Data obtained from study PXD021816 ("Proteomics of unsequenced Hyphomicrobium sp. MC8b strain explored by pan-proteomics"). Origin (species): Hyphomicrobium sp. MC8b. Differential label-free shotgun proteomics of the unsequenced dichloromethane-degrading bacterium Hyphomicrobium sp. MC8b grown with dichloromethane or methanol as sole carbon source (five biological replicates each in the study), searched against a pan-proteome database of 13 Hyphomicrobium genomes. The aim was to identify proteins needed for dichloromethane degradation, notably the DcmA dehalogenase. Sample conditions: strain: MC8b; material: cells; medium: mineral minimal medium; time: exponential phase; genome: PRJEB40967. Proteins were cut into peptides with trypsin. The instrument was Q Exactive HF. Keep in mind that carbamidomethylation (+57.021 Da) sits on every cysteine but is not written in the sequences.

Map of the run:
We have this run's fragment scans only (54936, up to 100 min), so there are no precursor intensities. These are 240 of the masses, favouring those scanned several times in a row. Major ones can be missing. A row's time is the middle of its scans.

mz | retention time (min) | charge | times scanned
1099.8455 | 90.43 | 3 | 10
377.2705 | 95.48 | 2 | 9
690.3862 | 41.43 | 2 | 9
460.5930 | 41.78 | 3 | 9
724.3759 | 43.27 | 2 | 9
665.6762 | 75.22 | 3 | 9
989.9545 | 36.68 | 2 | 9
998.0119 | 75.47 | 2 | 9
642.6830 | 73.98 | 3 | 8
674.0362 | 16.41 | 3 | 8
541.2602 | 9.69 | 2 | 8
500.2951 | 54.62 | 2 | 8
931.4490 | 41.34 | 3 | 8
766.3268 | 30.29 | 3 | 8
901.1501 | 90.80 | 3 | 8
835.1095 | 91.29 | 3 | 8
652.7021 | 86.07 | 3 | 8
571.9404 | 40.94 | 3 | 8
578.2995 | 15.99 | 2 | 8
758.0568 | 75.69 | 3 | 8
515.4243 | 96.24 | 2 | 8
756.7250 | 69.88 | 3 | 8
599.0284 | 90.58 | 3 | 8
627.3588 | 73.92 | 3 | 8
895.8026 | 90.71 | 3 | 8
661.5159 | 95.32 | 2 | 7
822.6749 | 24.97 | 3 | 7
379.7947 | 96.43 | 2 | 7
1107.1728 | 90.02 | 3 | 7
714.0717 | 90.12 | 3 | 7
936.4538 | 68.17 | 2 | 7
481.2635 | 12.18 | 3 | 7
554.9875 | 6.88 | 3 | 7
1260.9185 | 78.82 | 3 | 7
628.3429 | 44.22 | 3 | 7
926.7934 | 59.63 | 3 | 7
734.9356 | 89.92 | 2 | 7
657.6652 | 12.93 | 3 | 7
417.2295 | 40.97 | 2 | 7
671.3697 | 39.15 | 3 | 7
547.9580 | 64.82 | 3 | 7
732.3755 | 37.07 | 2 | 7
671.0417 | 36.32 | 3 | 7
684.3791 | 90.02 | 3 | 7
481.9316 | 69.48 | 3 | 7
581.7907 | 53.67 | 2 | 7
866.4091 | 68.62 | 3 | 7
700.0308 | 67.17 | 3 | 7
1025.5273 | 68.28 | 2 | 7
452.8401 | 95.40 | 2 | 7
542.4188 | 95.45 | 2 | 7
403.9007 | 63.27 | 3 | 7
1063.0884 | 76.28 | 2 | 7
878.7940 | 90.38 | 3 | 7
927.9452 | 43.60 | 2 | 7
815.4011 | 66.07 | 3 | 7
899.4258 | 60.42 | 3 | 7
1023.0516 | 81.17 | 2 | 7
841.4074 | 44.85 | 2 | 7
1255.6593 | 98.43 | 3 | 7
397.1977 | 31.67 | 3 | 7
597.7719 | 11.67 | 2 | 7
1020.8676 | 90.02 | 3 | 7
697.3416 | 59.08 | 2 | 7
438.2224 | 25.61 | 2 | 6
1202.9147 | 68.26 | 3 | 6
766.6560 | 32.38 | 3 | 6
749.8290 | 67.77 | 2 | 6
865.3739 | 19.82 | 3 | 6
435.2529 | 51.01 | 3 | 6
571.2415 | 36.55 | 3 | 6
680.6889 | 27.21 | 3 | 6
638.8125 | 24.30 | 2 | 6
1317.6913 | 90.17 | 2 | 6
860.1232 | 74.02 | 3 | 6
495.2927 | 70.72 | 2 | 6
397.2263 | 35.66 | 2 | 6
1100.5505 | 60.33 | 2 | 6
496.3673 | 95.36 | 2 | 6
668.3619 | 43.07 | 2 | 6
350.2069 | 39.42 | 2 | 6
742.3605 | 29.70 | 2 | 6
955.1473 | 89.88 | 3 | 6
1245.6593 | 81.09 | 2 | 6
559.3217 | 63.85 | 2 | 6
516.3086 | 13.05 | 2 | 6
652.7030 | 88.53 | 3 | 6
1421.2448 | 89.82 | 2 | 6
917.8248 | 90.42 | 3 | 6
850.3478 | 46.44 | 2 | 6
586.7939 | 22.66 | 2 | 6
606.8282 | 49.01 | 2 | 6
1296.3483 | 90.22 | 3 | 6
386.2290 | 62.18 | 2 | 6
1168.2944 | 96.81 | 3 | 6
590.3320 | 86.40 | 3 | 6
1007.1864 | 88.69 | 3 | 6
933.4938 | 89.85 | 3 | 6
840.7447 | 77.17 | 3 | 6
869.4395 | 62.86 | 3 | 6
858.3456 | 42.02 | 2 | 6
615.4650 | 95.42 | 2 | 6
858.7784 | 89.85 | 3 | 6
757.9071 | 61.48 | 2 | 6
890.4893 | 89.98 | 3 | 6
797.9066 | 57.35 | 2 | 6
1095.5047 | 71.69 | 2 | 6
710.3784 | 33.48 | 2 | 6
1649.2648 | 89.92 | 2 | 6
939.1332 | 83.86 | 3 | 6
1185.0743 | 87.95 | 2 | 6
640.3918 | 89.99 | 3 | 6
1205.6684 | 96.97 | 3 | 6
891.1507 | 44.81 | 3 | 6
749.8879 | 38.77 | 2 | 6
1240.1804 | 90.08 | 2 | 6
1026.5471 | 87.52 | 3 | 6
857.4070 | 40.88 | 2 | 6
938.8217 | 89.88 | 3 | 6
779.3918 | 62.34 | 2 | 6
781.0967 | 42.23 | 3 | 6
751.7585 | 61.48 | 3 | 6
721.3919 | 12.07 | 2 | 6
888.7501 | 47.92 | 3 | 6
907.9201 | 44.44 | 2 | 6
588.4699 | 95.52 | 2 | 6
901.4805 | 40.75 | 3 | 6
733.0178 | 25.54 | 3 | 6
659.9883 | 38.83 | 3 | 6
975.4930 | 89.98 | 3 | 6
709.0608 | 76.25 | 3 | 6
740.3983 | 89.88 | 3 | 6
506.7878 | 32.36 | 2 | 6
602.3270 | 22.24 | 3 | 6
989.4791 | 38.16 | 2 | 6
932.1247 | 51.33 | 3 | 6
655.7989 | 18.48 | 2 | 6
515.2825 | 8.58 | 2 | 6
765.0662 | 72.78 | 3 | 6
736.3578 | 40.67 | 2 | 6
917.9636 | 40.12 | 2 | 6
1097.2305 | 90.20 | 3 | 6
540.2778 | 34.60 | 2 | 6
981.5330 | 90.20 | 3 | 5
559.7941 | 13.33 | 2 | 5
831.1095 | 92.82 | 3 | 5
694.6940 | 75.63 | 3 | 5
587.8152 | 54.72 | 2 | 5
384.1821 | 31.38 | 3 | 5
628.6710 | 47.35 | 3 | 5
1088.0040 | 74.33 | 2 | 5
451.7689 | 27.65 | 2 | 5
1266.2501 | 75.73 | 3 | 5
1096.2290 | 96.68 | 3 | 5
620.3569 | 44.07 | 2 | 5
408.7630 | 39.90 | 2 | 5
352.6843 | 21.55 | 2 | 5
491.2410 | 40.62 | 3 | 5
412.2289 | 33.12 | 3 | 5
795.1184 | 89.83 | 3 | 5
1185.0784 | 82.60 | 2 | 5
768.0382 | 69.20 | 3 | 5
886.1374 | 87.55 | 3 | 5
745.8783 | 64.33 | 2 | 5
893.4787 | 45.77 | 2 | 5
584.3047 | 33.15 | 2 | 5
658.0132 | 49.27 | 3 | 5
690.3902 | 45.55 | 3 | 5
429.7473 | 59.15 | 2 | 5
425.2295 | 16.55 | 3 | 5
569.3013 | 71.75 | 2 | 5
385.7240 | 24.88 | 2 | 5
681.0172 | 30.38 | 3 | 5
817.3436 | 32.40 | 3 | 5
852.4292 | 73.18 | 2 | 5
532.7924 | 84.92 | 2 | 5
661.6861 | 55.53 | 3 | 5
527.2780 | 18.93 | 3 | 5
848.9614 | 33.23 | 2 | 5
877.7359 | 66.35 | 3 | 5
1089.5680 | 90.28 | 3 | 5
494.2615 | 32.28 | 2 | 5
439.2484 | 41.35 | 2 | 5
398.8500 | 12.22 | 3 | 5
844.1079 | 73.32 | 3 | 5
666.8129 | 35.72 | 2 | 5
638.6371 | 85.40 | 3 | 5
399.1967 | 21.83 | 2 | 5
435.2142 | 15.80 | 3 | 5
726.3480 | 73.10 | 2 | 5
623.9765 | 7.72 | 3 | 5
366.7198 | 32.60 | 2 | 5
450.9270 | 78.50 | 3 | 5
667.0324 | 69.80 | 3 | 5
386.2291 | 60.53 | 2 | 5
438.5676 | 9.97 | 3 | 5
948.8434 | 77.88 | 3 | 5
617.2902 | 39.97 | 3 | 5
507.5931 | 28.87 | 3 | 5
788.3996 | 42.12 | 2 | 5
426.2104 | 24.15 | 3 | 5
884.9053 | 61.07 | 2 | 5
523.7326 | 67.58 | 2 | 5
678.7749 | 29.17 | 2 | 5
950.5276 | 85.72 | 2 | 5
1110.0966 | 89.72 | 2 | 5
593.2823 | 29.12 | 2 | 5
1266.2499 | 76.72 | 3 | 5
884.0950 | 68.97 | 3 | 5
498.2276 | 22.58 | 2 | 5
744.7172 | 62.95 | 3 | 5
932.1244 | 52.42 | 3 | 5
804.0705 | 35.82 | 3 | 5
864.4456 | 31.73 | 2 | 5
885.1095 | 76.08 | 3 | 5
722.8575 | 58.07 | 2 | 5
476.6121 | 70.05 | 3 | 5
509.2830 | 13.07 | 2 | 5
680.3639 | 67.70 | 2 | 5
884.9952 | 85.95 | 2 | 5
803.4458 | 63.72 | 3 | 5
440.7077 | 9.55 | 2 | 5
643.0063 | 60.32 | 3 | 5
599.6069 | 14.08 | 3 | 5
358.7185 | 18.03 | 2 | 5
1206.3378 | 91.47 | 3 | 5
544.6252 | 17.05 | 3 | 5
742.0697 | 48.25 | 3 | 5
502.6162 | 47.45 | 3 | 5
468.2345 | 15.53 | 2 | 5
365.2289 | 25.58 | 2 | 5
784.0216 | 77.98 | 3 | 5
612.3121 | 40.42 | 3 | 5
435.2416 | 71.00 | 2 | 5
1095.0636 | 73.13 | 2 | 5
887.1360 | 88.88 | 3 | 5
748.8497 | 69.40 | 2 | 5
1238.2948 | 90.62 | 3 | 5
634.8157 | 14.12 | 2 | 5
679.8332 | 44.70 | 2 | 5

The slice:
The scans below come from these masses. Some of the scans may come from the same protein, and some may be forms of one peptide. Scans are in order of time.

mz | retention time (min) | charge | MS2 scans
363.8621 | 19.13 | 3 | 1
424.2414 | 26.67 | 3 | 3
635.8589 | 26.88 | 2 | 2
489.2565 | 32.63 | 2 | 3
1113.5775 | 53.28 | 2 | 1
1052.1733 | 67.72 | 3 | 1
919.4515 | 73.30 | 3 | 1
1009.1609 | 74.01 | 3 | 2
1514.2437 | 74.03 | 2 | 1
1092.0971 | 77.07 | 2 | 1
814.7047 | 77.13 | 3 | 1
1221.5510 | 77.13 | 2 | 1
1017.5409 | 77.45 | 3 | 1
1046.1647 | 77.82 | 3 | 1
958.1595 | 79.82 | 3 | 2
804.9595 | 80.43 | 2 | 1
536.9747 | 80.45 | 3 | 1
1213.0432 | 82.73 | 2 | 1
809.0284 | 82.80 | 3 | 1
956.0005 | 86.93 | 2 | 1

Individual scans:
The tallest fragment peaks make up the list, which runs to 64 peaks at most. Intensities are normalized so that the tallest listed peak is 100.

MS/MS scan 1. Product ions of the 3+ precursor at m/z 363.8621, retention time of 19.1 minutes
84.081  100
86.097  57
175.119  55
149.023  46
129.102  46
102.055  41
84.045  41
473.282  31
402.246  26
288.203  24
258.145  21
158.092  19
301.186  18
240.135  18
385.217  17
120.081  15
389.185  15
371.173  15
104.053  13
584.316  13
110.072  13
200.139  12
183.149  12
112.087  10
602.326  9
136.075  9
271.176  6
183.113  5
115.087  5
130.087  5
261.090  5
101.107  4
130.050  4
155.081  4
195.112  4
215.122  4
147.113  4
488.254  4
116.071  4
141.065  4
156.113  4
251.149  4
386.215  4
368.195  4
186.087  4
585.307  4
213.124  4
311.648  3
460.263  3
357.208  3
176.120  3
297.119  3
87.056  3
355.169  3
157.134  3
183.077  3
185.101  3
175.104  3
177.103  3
Peak assignments: {"imm. E-18": 84.045, "imm. K-17": 84.081, "imm. L/I": 86.097, "imm. N": 87.056, "a1": 101.107, "imm. E": 102.055, "imm. M": 104.053, "imm. R-17": 112.087, "y1-17": 158.092, "y1": 175.119, "AN internal": 186.087, "b2-18": 240.135, "b2": 258.145, "EM internal": 261.090, "y2-17": 271.176, "y2": 288.203, "b3-18": 371.173, "y3-17": 385.217, "b3": 389.185, "y3": 402.246, "a4": 460.263, "y4": 473.282, "b4": 488.254, "y5-18": 584.316, "y5": 602.326}
Potential peptides:
1) KEMVEANLR (confidence 0.99)
Protein: RNA polymerase sigma factor RpoD (rpoD, A0A1I7NWS9, Hyphomicrobium facile)

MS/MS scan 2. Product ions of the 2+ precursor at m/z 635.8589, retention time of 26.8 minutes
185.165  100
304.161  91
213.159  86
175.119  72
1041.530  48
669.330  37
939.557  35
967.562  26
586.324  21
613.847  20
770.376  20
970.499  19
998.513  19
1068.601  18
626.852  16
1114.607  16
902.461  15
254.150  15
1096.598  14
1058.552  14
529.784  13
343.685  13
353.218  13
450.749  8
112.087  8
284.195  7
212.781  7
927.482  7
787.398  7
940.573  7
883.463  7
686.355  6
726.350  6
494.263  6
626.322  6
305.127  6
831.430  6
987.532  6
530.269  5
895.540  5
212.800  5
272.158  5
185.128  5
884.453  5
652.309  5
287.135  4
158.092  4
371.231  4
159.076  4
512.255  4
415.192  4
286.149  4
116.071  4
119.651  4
Peak assignments: {"imm. R-17": 112.087, "y1-17": 158.092, "AS internal": 159.076, "y1": 175.119, "LA internal": 185.128, "a2": 185.165, "b2": 213.159, "LAS-18 internal": 254.150, "LAS internal": 272.158, "b3": 284.195, "y2-18": 286.149, "y2-17": 287.135, "y2": 304.161, "y5^2+": 343.685, "b4-18": 353.218, "b4": 371.231, "y3-18": 415.192, "y7^2+": 450.749, "y8^2+": 494.263, "y9^2+": 529.784, "y10^2+": 586.324, "precursor-18^2+": 626.852, "y5-17": 669.330, "y5": 686.355, "y6-17": 770.376, "y6": 787.398, "y7-17": 883.463, "a9": 939.557, "b9": 967.562, "y8-17": 970.499, "y8": 987.532, "y9-17": 1041.530, "y9": 1058.552, "a10": 1068.601, "b10": 1096.598}
Potential peptides:
1) VLASLTPREER (confidence 0.99)
Protein: RNA polymerase sigma factor RpoD (rpoD, A0A1I7NWS9, Hyphomicrobium facile)

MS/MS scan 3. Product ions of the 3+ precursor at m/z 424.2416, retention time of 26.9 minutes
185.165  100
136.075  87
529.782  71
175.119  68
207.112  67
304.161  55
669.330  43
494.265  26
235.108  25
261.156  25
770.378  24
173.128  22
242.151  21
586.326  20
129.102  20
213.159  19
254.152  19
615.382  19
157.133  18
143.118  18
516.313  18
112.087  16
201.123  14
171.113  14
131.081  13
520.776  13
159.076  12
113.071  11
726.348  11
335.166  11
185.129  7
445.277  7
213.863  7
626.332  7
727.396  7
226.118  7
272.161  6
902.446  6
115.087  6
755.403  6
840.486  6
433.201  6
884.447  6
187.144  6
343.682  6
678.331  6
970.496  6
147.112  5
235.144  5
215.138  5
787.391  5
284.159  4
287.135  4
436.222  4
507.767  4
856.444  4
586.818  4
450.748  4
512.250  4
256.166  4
The same neutral mass as scan 2, at another charge and at about the same time. Shared peaks include scan 2's b2, y1, y2, y5^2+, y7^2+, y8^2+, y9^2+ and y10^2+.
Peak assignments: {"imm. R-17": 112.087, "AS-28 internal": 131.081, "LA-28 internal": 157.133, "AS internal": 159.076, "SL-28 internal": 173.128, "y1": 175.119, "LA internal": 185.129, "a2": 185.165, "LT-28 internal": 187.144, "SL internal": 201.123, "b2": 213.159, "LT internal": 215.138, "LAS-18 internal": 254.152, "LAS internal": 272.161, "y2-17": 287.135, "y2": 304.161, "y5-17^2+": 335.166, "y5^2+": 343.682, "y3": 433.201, "y7^2+": 450.748, "y8^2+": 494.265, "y9-18^2+": 520.776, "y9^2+": 529.782, "y10^2+": 586.326, "y5-17": 669.330, "y6-17": 770.378, "y8-17": 970.496}
Potential peptides:
1) VLASLTPREER (confidence 0.99)
Protein: RNA polymerase sigma factor RpoD (rpoD, A0A1I7NWS9, Hyphomicrobium facile)

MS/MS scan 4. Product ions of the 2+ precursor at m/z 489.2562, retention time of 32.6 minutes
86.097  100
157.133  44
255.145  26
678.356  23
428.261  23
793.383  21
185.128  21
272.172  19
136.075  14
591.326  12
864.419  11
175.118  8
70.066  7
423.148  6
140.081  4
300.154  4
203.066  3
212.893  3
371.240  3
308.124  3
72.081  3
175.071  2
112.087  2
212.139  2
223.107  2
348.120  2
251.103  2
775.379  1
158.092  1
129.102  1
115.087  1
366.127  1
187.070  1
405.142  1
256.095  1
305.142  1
Peak assignments: {"imm. P": 70.066, "imm. V": 72.081, "imm. L/I": 86.097, "imm. R-17": 112.087, "imm. Y": 136.075, "a2": 157.133, "y1-17": 158.092, "DS-28 internal": 175.071, "y1": 175.118, "b2": 185.128, "AD internal": 187.070, "DS internal": 203.066, "SY-28 internal": 223.107, "SY internal": 251.103, "y2-17": 255.145, "y2": 272.172, "b3": 300.154, "SYG internal": 308.124, "DSY-18 internal": 348.120, "DSY internal": 366.127, "y3": 371.240, "DSYG internal": 423.148, "y4": 428.261, "y5": 591.326, "y6": 678.356, "y7-18": 775.379, "y7": 793.383, "y8": 864.419}
Potential peptides:
1) LADSYGVPR (confidence 0.99)
Protein: RNA polymerase sigma factor RpoD (rpoD, A0A1I7NWS9, Hyphomicrobium facile)

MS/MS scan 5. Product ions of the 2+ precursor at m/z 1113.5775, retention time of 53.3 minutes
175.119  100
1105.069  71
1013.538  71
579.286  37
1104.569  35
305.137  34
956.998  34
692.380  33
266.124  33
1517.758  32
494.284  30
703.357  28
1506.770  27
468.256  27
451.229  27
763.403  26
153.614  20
Peak assignments: {"y1": 175.119, "HQ internal": 266.124, "b4": 451.229, "y3": 494.284, "b5": 579.286, "b6": 692.380, "y5-17": 703.357, "b7": 763.403, "y16^2+": 956.998, "y17^2+": 1013.538, "precursor-18^2+": 1104.569, "precursor-17^2+": 1105.069, "b14": 1506.770, "y13-17": 1517.758}
Potential peptides:
1) AEIHQLATETGLEIPEYRR (confidence 0.85)
Protein: a variant or close relative of RNA polymerase sigma factor RpoD (rpoD, A0A1I7NWS9, Hyphomicrobium facile)

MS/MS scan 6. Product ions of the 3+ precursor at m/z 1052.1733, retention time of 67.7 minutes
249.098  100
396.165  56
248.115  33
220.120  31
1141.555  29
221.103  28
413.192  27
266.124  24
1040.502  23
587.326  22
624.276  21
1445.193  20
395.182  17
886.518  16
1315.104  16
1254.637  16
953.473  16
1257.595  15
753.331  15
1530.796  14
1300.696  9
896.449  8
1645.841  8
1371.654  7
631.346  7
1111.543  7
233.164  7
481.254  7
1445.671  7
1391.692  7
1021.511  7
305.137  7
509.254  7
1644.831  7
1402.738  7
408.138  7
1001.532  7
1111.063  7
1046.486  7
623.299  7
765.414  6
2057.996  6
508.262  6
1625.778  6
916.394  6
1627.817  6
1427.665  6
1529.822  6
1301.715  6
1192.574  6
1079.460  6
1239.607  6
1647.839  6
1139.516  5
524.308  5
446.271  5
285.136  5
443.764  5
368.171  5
Peak assignments: {"b2-18": 248.115, "b2-17": 249.098, "b2": 266.124, "HF internal": 285.136, "b3-18": 395.182, "b3-17": 396.165, "DEY internal": 408.138, "b3": 413.192, "y8^2+": 443.764, "y4": 446.271, "b4-18": 508.262, "b4-17": 509.254, "b5-18": 623.299, "b5-17": 624.276, "y6": 631.346, "b6-17": 753.331, "y13^2+": 765.414, "y8": 886.518, "b7-17": 916.394, "y9": 1001.532, "y18-17^2+": 1021.511, "precursor-17^3+": 1046.486, "b8-17": 1079.460, "y19^2+": 1111.543, "y21^2+": 1257.595, "y11": 1300.696, "y22^2+": 1315.104, "y23^2+": 1371.654, "y24^2+": 1445.193, "y13": 1529.822, "y14-17": 1627.817, "y14": 1644.831, "y14 13C": 1645.841}
Potential peptides:
1) QHFIDEYYGN[Deamidated]ELDQTWLDRVANNGKK (confidence 0.85)
Protein: RNA polymerase sigma factor RpoD (rpoD, A0A1I7NWS9, Hyphomicrobium facile)

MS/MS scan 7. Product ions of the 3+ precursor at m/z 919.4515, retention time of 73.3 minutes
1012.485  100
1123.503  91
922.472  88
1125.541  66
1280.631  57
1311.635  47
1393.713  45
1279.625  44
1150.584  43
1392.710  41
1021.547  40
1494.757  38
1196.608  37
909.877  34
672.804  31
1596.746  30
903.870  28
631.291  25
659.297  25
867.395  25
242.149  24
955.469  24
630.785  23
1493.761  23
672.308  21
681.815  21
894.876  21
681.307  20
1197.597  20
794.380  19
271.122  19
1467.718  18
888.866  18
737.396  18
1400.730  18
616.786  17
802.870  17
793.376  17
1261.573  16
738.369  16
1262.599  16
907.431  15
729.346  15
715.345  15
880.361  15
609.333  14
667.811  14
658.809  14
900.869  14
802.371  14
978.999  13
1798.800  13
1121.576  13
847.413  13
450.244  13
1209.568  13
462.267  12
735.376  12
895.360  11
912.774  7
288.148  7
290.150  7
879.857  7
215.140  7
Peak assignments: {"TL internal": 215.140, "b2-17": 271.122, "b2": 288.148, "y4": 462.267, "y5": 609.333, "b11^2+": 630.785, "b11^2+ 13C": 631.291, "b12-18^2+": 672.308, "b12-18^2+ 13C": 672.804, "b12^2+": 681.307, "b12^2+ 13C": 681.815, "b13-17^2+": 729.346, "y6": 737.396, "y13-18^2+": 738.369, "b7": 793.376, "b7 13C": 794.380, "b14^2+": 802.371, "b14^2+ 13C": 802.870, "b8": 907.431, "precursor-17^3+": 912.774, "y8": 922.472, "y9": 1021.547, "b10": 1123.503, "y10": 1150.584, "y11-17": 1262.599, "y11": 1279.625, "y11 13C": 1280.631, "y23^2+": 1311.635, "y12": 1392.710, "y12 13C": 1393.713, "y13": 1493.761, "y13 13C": 1494.757}
Potential peptides:
1) MRFGIGMNTDHTLEEVGQQFSVTR via the M+3 peak (confidence 0.99)
Protein: RNA polymerase sigma factor RpoD (rpoD, A0A1I7NWS9, Hyphomicrobium facile)

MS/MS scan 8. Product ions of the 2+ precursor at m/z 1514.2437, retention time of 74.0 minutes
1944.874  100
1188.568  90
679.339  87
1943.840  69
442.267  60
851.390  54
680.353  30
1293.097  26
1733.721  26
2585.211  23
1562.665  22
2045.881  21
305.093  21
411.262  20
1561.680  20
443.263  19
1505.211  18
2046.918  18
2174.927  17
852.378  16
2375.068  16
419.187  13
Peak assignments: {"PISL internal": 411.262, "y3": 419.187, "b4": 442.267, "y5": 679.339, "y7": 851.390, "y10": 1188.568, "y13": 1561.680, "y15": 1733.721, "y17": 1943.840}
Potential peptides:
1) IAKEPISLETPIGDEEDSHLGDFIEDR via the M+2 peak (confidence 0.90)
Protein: RNA polymerase sigma factor RpoD (rpoD, A0A1I7NWS9, Hyphomicrobium facile)

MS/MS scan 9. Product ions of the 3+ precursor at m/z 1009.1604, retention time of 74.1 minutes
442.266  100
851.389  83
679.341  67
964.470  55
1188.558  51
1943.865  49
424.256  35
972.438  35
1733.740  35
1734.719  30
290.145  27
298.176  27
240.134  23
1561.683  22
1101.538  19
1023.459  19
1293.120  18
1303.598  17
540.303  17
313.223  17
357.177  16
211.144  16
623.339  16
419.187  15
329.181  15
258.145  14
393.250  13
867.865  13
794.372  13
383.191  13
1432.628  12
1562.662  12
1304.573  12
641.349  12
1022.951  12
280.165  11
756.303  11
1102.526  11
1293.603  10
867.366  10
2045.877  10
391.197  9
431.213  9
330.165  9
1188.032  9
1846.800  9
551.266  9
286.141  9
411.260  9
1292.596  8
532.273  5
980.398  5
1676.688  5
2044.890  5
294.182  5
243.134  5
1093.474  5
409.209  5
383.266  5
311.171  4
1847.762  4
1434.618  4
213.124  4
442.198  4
Peak assignments: {"PI internal": 211.144, "b4-17^2+": 213.124, "KE-18 internal": 240.134, "LE internal": 243.134, "KE internal": 258.145, "PIS-18 internal": 280.165, "IGD internal": 286.141, "y2": 290.145, "PIS internal": 298.176, "AKE-18 internal": 311.171, "b3": 313.223, "AKE internal": 329.181, "SLE internal": 330.165, "PIGD internal": 383.191, "PISL internal": 411.260, "y3": 419.187, "b4-18": 424.256, "SLET internal": 431.213, "b4": 442.266, "y4": 532.273, "PISLE internal": 540.303, "y9^2+": 551.266, "PISLET internal": 641.349, "y5": 679.341, "y6": 794.372, "y7": 851.389, "y15^2+": 867.366, "y15^2+ 13C": 867.865, "y8": 964.470, "y17^2+": 972.438, "y18^2+": 1022.951, "y18^2+ 13C": 1023.459, "y9": 1101.538, "y10": 1188.558, "y23^2+": 1292.596, "y11": 1303.598, "y12": 1432.628, "y13": 1561.683, "y14": 1676.688, "y15": 1733.740, "y16": 1846.800, "y17": 1943.865, "y18": 2044.890, "y18 13C": 2045.877}
Potential peptides:
1) IAKEPISLETPIGDEEDSHLGDFIEDR (confidence 0.99)
Protein: RNA polymerase sigma factor RpoD (rpoD, A0A1I7NWS9, Hyphomicrobium facile)

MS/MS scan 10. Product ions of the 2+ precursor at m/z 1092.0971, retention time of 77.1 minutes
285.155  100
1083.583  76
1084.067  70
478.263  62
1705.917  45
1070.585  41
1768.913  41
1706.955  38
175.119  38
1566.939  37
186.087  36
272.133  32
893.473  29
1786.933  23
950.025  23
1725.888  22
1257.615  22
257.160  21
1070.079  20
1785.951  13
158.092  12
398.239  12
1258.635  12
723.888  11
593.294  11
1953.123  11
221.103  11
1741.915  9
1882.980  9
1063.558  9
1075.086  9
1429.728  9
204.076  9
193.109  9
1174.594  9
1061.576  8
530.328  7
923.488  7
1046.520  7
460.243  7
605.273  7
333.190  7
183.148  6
Peak assignments: {"a2": 158.092, "y1": 175.119, "b2": 186.087, "a3": 257.160, "RD internal": 272.133, "b3": 285.155, "b4": 398.239, "y4-18": 460.243, "y4": 478.263, "y5": 593.294, "y13^2+": 723.888, "y16^2+": 893.473, "y17^2+": 950.025, "y9-17": 1046.520, "y9": 1063.558, "precursor-17^2+": 1083.583, "y10-17": 1174.594, "y13-17": 1429.728, "b16": 1705.917, "y16-17": 1768.913, "y16": 1785.951}
Potential peptides:
1) NAVLPIEAAIQSNLRDTTTR (confidence 0.90)
Protein: RNA polymerase sigma factor RpoD (rpoD, A0A1I7NWS9, Hyphomicrobium facile)

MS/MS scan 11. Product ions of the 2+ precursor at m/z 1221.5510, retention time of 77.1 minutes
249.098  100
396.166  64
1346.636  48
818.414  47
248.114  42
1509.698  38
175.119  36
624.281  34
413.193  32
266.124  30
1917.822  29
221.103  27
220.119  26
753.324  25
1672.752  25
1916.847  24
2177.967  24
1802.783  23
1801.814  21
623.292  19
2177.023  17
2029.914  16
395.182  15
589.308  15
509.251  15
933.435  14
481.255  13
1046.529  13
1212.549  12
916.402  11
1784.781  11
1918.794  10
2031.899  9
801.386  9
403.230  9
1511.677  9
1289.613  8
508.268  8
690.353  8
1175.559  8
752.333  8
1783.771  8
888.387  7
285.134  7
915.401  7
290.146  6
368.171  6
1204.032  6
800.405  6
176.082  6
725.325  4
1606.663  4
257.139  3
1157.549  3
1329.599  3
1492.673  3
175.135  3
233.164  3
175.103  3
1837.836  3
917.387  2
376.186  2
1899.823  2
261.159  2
Peak assignments: {"y1": 175.119, "FI-28 internal": 233.164, "b2-18": 248.114, "b2-17": 249.098, "HF-28 internal": 257.139, "FI internal": 261.159, "b2": 266.124, "HF internal": 285.134, "y2": 290.146, "FID internal": 376.186, "b3-18": 395.182, "b3-17": 396.166, "y3": 403.230, "b3": 413.193, "b4-18": 508.268, "b4-17": 509.251, "y4": 589.308, "b5-18": 623.292, "b5-17": 624.281, "y5": 690.353, "b6-18": 752.333, "b6-17": 753.324, "y6-18": 800.405, "y6-17": 801.386, "y6": 818.414, "b7-18": 915.401, "y7": 933.435, "y8": 1046.529, "y9-18": 1157.549, "y9": 1175.559, "precursor-18^2+": 1212.549, "y10": 1289.613, "y11-17": 1329.599, "y11": 1346.636, "y12-17": 1492.673, "y12": 1509.698, "b13-18": 1606.663, "y13": 1672.752, "y14-18": 1783.771, "y14-17": 1784.781, "y14": 1801.814, "y15-17": 1899.823, "y15": 1916.847, "y16": 2029.914}
Potential peptides:
1) QHFIDEYYGNELDQTWLDR (confidence 0.99)
Protein: RNA polymerase sigma factor RpoD (rpoD, A0A1I7NWS9, Hyphomicrobium facile)

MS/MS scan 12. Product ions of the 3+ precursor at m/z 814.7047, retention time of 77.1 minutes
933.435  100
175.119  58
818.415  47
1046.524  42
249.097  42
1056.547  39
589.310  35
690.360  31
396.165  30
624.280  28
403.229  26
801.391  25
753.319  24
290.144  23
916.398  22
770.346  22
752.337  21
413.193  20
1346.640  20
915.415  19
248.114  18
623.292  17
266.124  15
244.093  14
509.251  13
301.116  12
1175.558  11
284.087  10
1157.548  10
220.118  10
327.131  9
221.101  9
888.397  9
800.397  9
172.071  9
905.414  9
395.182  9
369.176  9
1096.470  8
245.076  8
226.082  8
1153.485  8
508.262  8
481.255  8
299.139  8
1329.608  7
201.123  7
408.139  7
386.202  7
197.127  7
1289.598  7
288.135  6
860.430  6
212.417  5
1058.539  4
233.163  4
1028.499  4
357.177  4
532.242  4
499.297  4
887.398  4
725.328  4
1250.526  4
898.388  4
The same neutral mass as scan 11, in a different charge state and at about the same time. Recurring here: that scan's y4, y5, y6, y7, y8, y9, y10 and y11.
Peak assignments: {"GN internal": 172.071, "y1": 175.119, "NE-18 internal": 226.082, "NE internal": 244.093, "DE internal": 245.076, "b2-18": 248.114, "b2-17": 249.097, "b2": 266.124, "TW internal": 288.135, "y2": 290.144, "YY-28 internal": 299.139, "GNE internal": 301.116, "YY internal": 327.131, "NEL internal": 357.177, "y3-17": 386.202, "b3-18": 395.182, "b3-17": 396.165, "y3": 403.229, "DEY internal": 408.139, "b3": 413.193, "b4-18": 508.262, "b4-17": 509.251, "y4": 589.310, "b5-18": 623.292, "b5-17": 624.280, "y5": 690.360, "b6-18": 752.337, "b6-17": 753.319, "b6": 770.346, "y6-18": 800.397, "y6-17": 801.391, "y6": 818.415, "b7-17": 916.398, "y7": 933.435, "y8-18": 1028.499, "y8": 1046.524, "b8": 1096.470, "b9": 1153.485, "y9-18": 1157.548, "y9": 1175.558, "b10-17": 1250.526, "y10": 1289.598, "y11-17": 1329.608, "y11": 1346.640}
Potential peptides:
1) QHFIDEYYGNELDQTWLDR (confidence 0.99)
Protein: RNA polymerase sigma factor RpoD (rpoD, A0A1I7NWS9, Hyphomicrobium facile)

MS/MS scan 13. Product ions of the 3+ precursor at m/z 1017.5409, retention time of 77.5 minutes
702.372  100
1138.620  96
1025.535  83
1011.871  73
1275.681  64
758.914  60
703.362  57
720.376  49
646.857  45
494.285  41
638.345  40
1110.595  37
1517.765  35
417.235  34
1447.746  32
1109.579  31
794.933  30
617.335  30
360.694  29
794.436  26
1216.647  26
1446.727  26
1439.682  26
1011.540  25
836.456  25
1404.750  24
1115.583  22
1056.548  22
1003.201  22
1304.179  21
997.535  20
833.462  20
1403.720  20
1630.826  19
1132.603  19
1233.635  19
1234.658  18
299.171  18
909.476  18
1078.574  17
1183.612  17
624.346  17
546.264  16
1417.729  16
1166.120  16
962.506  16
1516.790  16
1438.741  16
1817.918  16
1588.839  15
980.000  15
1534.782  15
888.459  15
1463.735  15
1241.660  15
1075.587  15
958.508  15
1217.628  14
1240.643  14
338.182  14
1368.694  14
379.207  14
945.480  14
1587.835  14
Peak assignments: {"y5^2+": 360.694, "IHQ internal": 379.207, "y6^2+": 417.235, "y3": 494.285, "PEYR internal": 546.264, "y10^2+": 617.335, "b11^2+": 638.345, "b12^2+": 702.372, "y5-17": 703.362, "y5": 720.376, "b13^2+": 758.914, "b14^2+": 794.436, "b14^2+ 13C": 794.933, "y6": 833.462, "b15-17^2+": 836.456, "y15^2+": 888.459, "b16^2+": 909.476, "y7-17": 945.480, "y7": 962.506, "b18-17^2+": 980.000, "a9": 997.535, "precursor-18^3+": 1011.540, "precursor-17^3+": 1011.871, "b9": 1025.535, "y8": 1075.587, "b20^2+": 1109.579, "y9-17": 1115.583, "y9": 1132.603, "b10": 1138.620, "b21^2+": 1166.120, "y10-17": 1216.647, "y10": 1233.635, "b11": 1275.681, "b12": 1403.720, "b25^2+": 1438.741, "y12-17": 1446.727, "y12": 1463.735, "y13-18": 1516.790, "y13-17": 1517.765, "y13": 1534.782, "b14": 1587.835, "b14 13C": 1588.839, "y14-17": 1630.826, "b16": 1817.918}
Potential peptides:
1) GQVE[Methyl]QIRGE[Methyl]IHQLATETGLEIPEYRR (confidence 0.30)
2) GQVE[Methyl]QIR[Methyl]GEIHQLATETGLEIPEYRR (confidence 0.20)
3) GQVEQIR[Methyl]GE[Methyl]IHQLATETGLEIPEYRR (confidence 0.20)
These differ only in where the modification sits.
Protein: RNA polymerase sigma factor RpoD (rpoD, A0A1I7NWS9, Hyphomicrobium facile), if the peptide is right

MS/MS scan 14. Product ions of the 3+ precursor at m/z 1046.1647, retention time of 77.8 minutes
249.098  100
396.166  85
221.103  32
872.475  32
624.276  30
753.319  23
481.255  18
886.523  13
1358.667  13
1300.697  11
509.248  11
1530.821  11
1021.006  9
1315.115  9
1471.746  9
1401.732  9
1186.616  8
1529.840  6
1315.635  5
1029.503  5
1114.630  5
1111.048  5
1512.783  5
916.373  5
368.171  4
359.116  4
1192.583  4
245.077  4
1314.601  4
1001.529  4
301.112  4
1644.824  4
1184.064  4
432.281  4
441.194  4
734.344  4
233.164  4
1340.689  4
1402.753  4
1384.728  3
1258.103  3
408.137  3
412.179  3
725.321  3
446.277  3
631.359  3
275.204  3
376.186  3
Relative to scan 6, the neutral mass is about 18.03 Da lighter. Shared peaks include that scan's y4, y6, y8, y9, y11, y13 and y14.
Peak assignments: {"a2": 221.103, "DE internal": 245.077, "b2": 249.098, "y2": 275.204, "GNE internal": 301.112, "a3": 368.171, "FID internal": 376.186, "b3": 396.166, "DEY internal": 408.137, "y4": 446.277, "a4": 481.255, "b4": 509.248, "b5": 624.276, "y6": 631.359, "a6": 725.321, "b6": 753.319, "y8": 886.523, "b7": 916.373, "y9": 1001.529, "y18-17^2+": 1021.006, "y18^2+": 1029.503, "y19^2+": 1111.048, "y10": 1114.630, "y20-17^2+": 1184.064, "y20^2+": 1192.583, "y11": 1300.697, "y22^2+": 1314.601, "y12-17": 1384.728, "y12": 1401.732, "y13-17": 1512.783, "y13": 1529.840, "y14": 1644.824}
Potential peptides:
1) [Gln->pyro-Glu]-QHFIDEYYGNELDQTWLDRVANNGKK (confidence 0.99)
Protein: RNA polymerase sigma factor RpoD (rpoD, A0A1I7NWS9, Hyphomicrobium facile)

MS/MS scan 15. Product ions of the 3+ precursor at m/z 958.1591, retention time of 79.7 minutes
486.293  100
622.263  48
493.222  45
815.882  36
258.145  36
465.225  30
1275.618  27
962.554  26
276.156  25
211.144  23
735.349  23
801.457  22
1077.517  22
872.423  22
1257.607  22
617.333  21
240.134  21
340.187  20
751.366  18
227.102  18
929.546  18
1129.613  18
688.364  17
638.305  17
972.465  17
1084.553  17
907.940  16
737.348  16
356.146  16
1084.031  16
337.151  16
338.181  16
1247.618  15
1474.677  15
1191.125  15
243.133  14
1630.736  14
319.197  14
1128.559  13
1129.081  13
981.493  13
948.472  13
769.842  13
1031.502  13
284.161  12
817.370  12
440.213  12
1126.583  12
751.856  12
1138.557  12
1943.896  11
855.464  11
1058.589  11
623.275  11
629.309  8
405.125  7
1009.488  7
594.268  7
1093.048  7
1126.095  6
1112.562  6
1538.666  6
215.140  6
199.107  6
Peak assignments: {"PT internal": 199.107, "PL internal": 211.144, "EI-28 internal": 215.140, "EP internal": 227.102, "EI internal": 243.133, "y2-18": 258.145, "y2": 276.156, "PLE internal": 340.187, "PEE internal": 356.146, "a4": 465.225, "y4": 486.293, "b4": 493.222, "a5": 594.268, "y5": 617.333, "b5": 622.263, "b11-18^2+": 629.309, "b11^2+": 638.305, "y6": 688.364, "b6": 735.349, "b13^2+": 751.366, "y7": 801.457, "b14^2+": 815.882, "b15^2+": 872.423, "b16^2+": 907.940, "y8": 929.546, "b8": 948.472, "b17^2+": 972.465, "y9": 1058.589, "b9": 1077.517, "b19-18^2+": 1084.031, "b19-17^2+": 1084.553, "b19^2+": 1093.048, "y20^2+": 1126.095, "b20^2+": 1128.559, "y10": 1129.613, "a11": 1247.618, "b11-18": 1257.607, "b11": 1275.618, "b14": 1630.736, "b17": 1943.896}
Potential peptides:
1) [Gln->pyro-Glu]-QMLHEIGREPTPEELAEKLAMPLEK (confidence 0.99)
Protein: RNA polymerase sigma factor RpoD (rpoD, A0A1I7NWS9, Hyphomicrobium facile)

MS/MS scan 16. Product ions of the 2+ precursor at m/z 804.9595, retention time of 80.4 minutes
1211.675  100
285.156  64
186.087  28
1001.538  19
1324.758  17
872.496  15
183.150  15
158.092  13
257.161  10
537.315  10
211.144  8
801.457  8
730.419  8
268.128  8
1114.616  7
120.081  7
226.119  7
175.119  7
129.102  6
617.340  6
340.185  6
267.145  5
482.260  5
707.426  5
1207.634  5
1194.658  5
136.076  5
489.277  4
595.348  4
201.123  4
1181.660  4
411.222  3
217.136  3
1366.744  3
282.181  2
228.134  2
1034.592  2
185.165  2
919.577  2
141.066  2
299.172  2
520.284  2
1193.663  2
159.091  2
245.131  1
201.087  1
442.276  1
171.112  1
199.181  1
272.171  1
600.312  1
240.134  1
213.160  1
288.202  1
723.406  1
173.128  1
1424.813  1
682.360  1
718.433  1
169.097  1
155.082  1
Compared with scan 10, the neutral mass is about 574.28 Da lighter. Shared peaks include scan 10's b2, b3 and y1. Moved by the same mass: scan 10's y9 to 489.277 (y4 here), y16 to 1211.675 (y11 here).
Peak assignments: {"a2": 158.092, "AV internal": 171.112, "y1": 175.119, "LP-28 internal": 183.150, "VL-28 internal": 185.165, "b2": 186.087, "EA internal": 201.087, "LP internal": 211.144, "VL internal": 213.160, "NL internal": 228.134, "a3": 257.161, "b3-18": 267.145, "b3-17": 268.128, "b3": 285.156, "y2": 288.202, "PIE internal": 340.185, "PIEA internal": 411.222, "PIEAA internal": 482.260, "y4": 489.277, "PIEAAI internal": 595.348, "y5-17": 600.312, "y5": 617.340, "y6": 730.419, "y7": 801.457, "y8": 872.496, "y9": 1001.538, "y10": 1114.616, "y11-18": 1193.663, "y11-17": 1194.658, "y11": 1211.675, "y12": 1324.758}
Potential peptides:
1) NAVLPIEAAIQSNLR (confidence 0.99)
Protein: RNA polymerase sigma factor RpoD (rpoD, A0A1I7NWS9, Hyphomicrobium facile)

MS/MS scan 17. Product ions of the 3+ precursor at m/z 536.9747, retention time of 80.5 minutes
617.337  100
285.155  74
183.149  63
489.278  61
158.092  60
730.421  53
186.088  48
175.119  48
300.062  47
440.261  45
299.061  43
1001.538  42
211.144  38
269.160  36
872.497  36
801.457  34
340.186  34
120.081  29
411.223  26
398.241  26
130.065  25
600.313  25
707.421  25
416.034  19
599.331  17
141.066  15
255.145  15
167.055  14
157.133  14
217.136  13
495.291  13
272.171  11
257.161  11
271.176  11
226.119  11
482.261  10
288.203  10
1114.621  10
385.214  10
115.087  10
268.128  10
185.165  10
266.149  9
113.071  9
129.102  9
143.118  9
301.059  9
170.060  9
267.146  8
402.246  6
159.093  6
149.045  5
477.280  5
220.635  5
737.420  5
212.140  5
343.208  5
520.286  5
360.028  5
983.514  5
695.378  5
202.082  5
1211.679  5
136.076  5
Same neutral mass as scan 16, at another charge and at about the same time. Shared peaks include that scan's y4, y5, y6, y7, y8, y9, y10 and y11.
Peak assignments: {"a2": 158.092, "y1": 175.119, "LP-28 internal": 183.149, "b2": 186.088, "SN internal": 202.082, "LP internal": 211.144, "a3": 257.161, "b3-18": 267.146, "b3-17": 268.128, "y2-17": 271.176, "b3": 285.155, "y2": 288.203, "PIE internal": 340.186, "b4": 398.241, "y3": 402.246, "PIEA internal": 411.223, "b5-18": 477.280, "PIEAA internal": 482.261, "y4": 489.278, "b5": 495.291, "y5-18": 599.331, "y5-17": 600.313, "y5": 617.337, "y6": 730.421, "b7": 737.420, "y7": 801.457, "y8": 872.497, "y9": 1001.538, "y10": 1114.621, "y11": 1211.679}
Potential peptides:
1) NAVLPIEAAIQSNLR (confidence 0.99)
Protein: RNA polymerase sigma factor RpoD (rpoD, A0A1I7NWS9, Hyphomicrobium facile)

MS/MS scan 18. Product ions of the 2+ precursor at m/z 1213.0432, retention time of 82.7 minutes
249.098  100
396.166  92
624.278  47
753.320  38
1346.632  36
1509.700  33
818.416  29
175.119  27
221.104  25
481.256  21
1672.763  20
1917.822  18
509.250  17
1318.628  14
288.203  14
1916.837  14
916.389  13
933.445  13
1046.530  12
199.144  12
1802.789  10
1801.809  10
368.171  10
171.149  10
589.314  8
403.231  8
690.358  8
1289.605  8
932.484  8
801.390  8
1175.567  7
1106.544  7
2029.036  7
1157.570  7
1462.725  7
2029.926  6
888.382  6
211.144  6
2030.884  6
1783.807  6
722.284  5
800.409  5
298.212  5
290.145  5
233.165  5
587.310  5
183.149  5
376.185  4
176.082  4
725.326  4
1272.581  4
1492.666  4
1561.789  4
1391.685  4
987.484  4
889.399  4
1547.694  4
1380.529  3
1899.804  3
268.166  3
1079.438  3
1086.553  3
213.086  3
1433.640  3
Against scan 11, the neutral mass is about 17.02 Da lighter. Shared peaks include scan 11's y9, y10, y11, y12, y13, y14, y15 and y16.
Peak assignments: {"y1": 175.119, "a2": 221.104, "b2": 249.098, "y2": 290.145, "a3": 368.171, "FID internal": 376.185, "b3": 396.166, "y3": 403.231, "a4": 481.256, "b4": 509.250, "y4": 589.314, "b5": 624.278, "y5": 690.358, "a6": 725.326, "b6": 753.320, "y6-18": 800.409, "y6-17": 801.390, "y6": 818.416, "b7": 916.389, "y7": 933.445, "y8": 1046.530, "b8": 1079.438, "y9-18": 1157.570, "y9": 1175.567, "y10-17": 1272.581, "y10": 1289.605, "y11": 1346.632, "y12": 1509.700, "y13": 1672.763, "y14-18": 1783.807, "y14": 1801.809, "y15-17": 1899.804, "y15": 1916.837, "y16": 2029.926}
Potential peptides:
1) [Gln->pyro-Glu]-QHFIDEYYGNELDQTWLDR (confidence 0.99)
Protein: RNA polymerase sigma factor RpoD (rpoD, A0A1I7NWS9, Hyphomicrobium facile)

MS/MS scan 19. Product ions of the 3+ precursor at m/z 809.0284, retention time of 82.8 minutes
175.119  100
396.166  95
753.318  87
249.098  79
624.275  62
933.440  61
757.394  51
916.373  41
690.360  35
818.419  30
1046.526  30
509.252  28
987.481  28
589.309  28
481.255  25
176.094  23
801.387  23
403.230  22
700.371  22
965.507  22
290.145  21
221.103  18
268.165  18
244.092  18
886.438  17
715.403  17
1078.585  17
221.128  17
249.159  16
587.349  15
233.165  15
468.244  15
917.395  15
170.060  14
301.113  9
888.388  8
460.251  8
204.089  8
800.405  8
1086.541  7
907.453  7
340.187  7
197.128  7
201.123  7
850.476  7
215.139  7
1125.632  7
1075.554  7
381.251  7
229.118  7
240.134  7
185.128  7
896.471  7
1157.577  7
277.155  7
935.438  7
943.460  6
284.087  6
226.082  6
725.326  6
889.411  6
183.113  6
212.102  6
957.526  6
The same neutral mass as scan 18, at another charge and at about the same time. Shared peaks include scan 18's y1, y2, y3, y4, y5, y6, y7 and y8.
Peak assignments: {"y1": 175.119, "ID-28 internal": 201.123, "a2": 221.103, "NE-18 internal": 226.082, "ID internal": 229.118, "NE internal": 244.092, "b2": 249.098, "y2": 290.145, "GNE internal": 301.113, "b3": 396.166, "y3": 403.230, "a4": 481.255, "b4": 509.252, "y4": 589.309, "b5": 624.275, "y5": 690.360, "a6": 725.326, "b6": 753.318, "y6-18": 800.405, "y6-17": 801.387, "y6": 818.419, "a7": 888.388, "b7": 916.373, "y7": 933.440, "y8": 1046.526}
Potential peptides:
1) [Gln->pyro-Glu]-QHFIDEYYGNELDQTWLDR (confidence 0.99)
Protein: RNA polymerase sigma factor RpoD (rpoD, A0A1I7NWS9, Hyphomicrobium facile)

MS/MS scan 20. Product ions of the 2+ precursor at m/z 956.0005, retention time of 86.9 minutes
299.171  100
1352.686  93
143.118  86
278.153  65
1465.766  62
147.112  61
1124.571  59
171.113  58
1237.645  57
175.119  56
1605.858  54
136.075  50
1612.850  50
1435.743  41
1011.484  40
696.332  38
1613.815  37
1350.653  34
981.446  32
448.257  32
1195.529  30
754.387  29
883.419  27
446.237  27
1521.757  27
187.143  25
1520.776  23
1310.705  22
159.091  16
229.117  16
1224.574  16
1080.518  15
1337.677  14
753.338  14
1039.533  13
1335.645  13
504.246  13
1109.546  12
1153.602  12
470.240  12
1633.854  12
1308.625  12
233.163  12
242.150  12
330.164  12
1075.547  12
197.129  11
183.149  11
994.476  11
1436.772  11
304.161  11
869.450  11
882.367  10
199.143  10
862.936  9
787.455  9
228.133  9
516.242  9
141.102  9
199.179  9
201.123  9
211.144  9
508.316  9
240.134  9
Peak assignments: {"a2": 143.118, "y1": 147.112, "b2": 171.113, "LD-28 internal": 201.123, "NI internal": 228.133, "LD internal": 229.117, "LQ internal": 242.150, "y2": 278.153, "b3": 299.171, "b4": 446.237, "y4": 448.257, "QFLD internal": 504.246, "y8": 883.419, "y9-17": 994.476, "y9": 1011.484, "y10": 1124.571, "y11": 1237.645, "y12-17": 1335.645, "b12": 1350.653, "y12": 1352.686, "y13": 1465.766, "b14": 1520.776, "a15": 1605.858, "y14": 1612.850, "b15": 1633.854}
Potential peptides:
1) GLQFLDLIQEGNIGLMK plus a sodium ion in place of a proton (+21.982 Da), site not determined (confidence 0.90)
Protein: RNA polymerase sigma factor RpoD (rpoD, A0A1I7NWS9, Hyphomicrobium facile)

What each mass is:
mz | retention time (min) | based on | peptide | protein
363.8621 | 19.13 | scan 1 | KEMVEANLR | rpoD
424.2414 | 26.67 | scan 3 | VLASLTPREER | rpoD
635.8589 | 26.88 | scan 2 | VLASLTPREER | rpoD
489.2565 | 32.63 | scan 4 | LADSYGVPR | rpoD
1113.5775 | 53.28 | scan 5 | AEIHQLATETGLEIPEYRR | a variant or close relative of rpoD
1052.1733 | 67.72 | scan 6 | QHFIDEYYGN[Deamidated]ELDQTWLDRVANNGKK | rpoD
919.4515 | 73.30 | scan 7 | MRFGIGMNTDHTLEEVGQQFSVTR via the M+3 peak | rpoD
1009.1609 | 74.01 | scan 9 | IAKEPISLETPIGDEEDSHLGDFIEDR | rpoD
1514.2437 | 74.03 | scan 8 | IAKEPISLETPIGDEEDSHLGDFIEDR via the M+2 peak | rpoD
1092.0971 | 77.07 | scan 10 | NAVLPIEAAIQSNLRDTTTR | rpoD
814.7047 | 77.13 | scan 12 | QHFIDEYYGNELDQTWLDR | rpoD
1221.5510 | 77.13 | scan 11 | QHFIDEYYGNELDQTWLDR | rpoD
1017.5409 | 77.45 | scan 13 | GQVE[Methyl]QIRGE[Methyl]IHQLATETGLEIPEYRR (only a guess) | rpoD, if the peptide is right
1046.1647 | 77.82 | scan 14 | [Gln->pyro-Glu]-QHFIDEYYGNELDQTWLDRVANNGKK | rpoD
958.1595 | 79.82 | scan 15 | [Gln->pyro-Glu]-QMLHEIGREPTPEELAEKLAMPLEK | rpoD
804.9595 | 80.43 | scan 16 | NAVLPIEAAIQSNLR | rpoD
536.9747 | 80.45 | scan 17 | NAVLPIEAAIQSNLR | rpoD
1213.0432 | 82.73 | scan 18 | [Gln->pyro-Glu]-QHFIDEYYGNELDQTWLDR | rpoD
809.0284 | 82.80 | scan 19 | [Gln->pyro-Glu]-QHFIDEYYGNELDQTWLDR | rpoD
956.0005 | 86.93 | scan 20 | GLQFLDLIQEGNIGLMK, carrying a sodium ion in place of a proton (+21.982 Da) at an undetermined site | rpoD

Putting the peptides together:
- Scans 1, 2, 3, 4, 5, 6, 7, 8, 9, 10, 11, 12, 14, 15, 16, 17, 18, 19 and 20: 12 peptides of RNA polymerase sigma factor RpoD (rpoD, A0A1I7NWS9, Hyphomicrobium facile) or of its close relatives. Scan 13 may belong here too.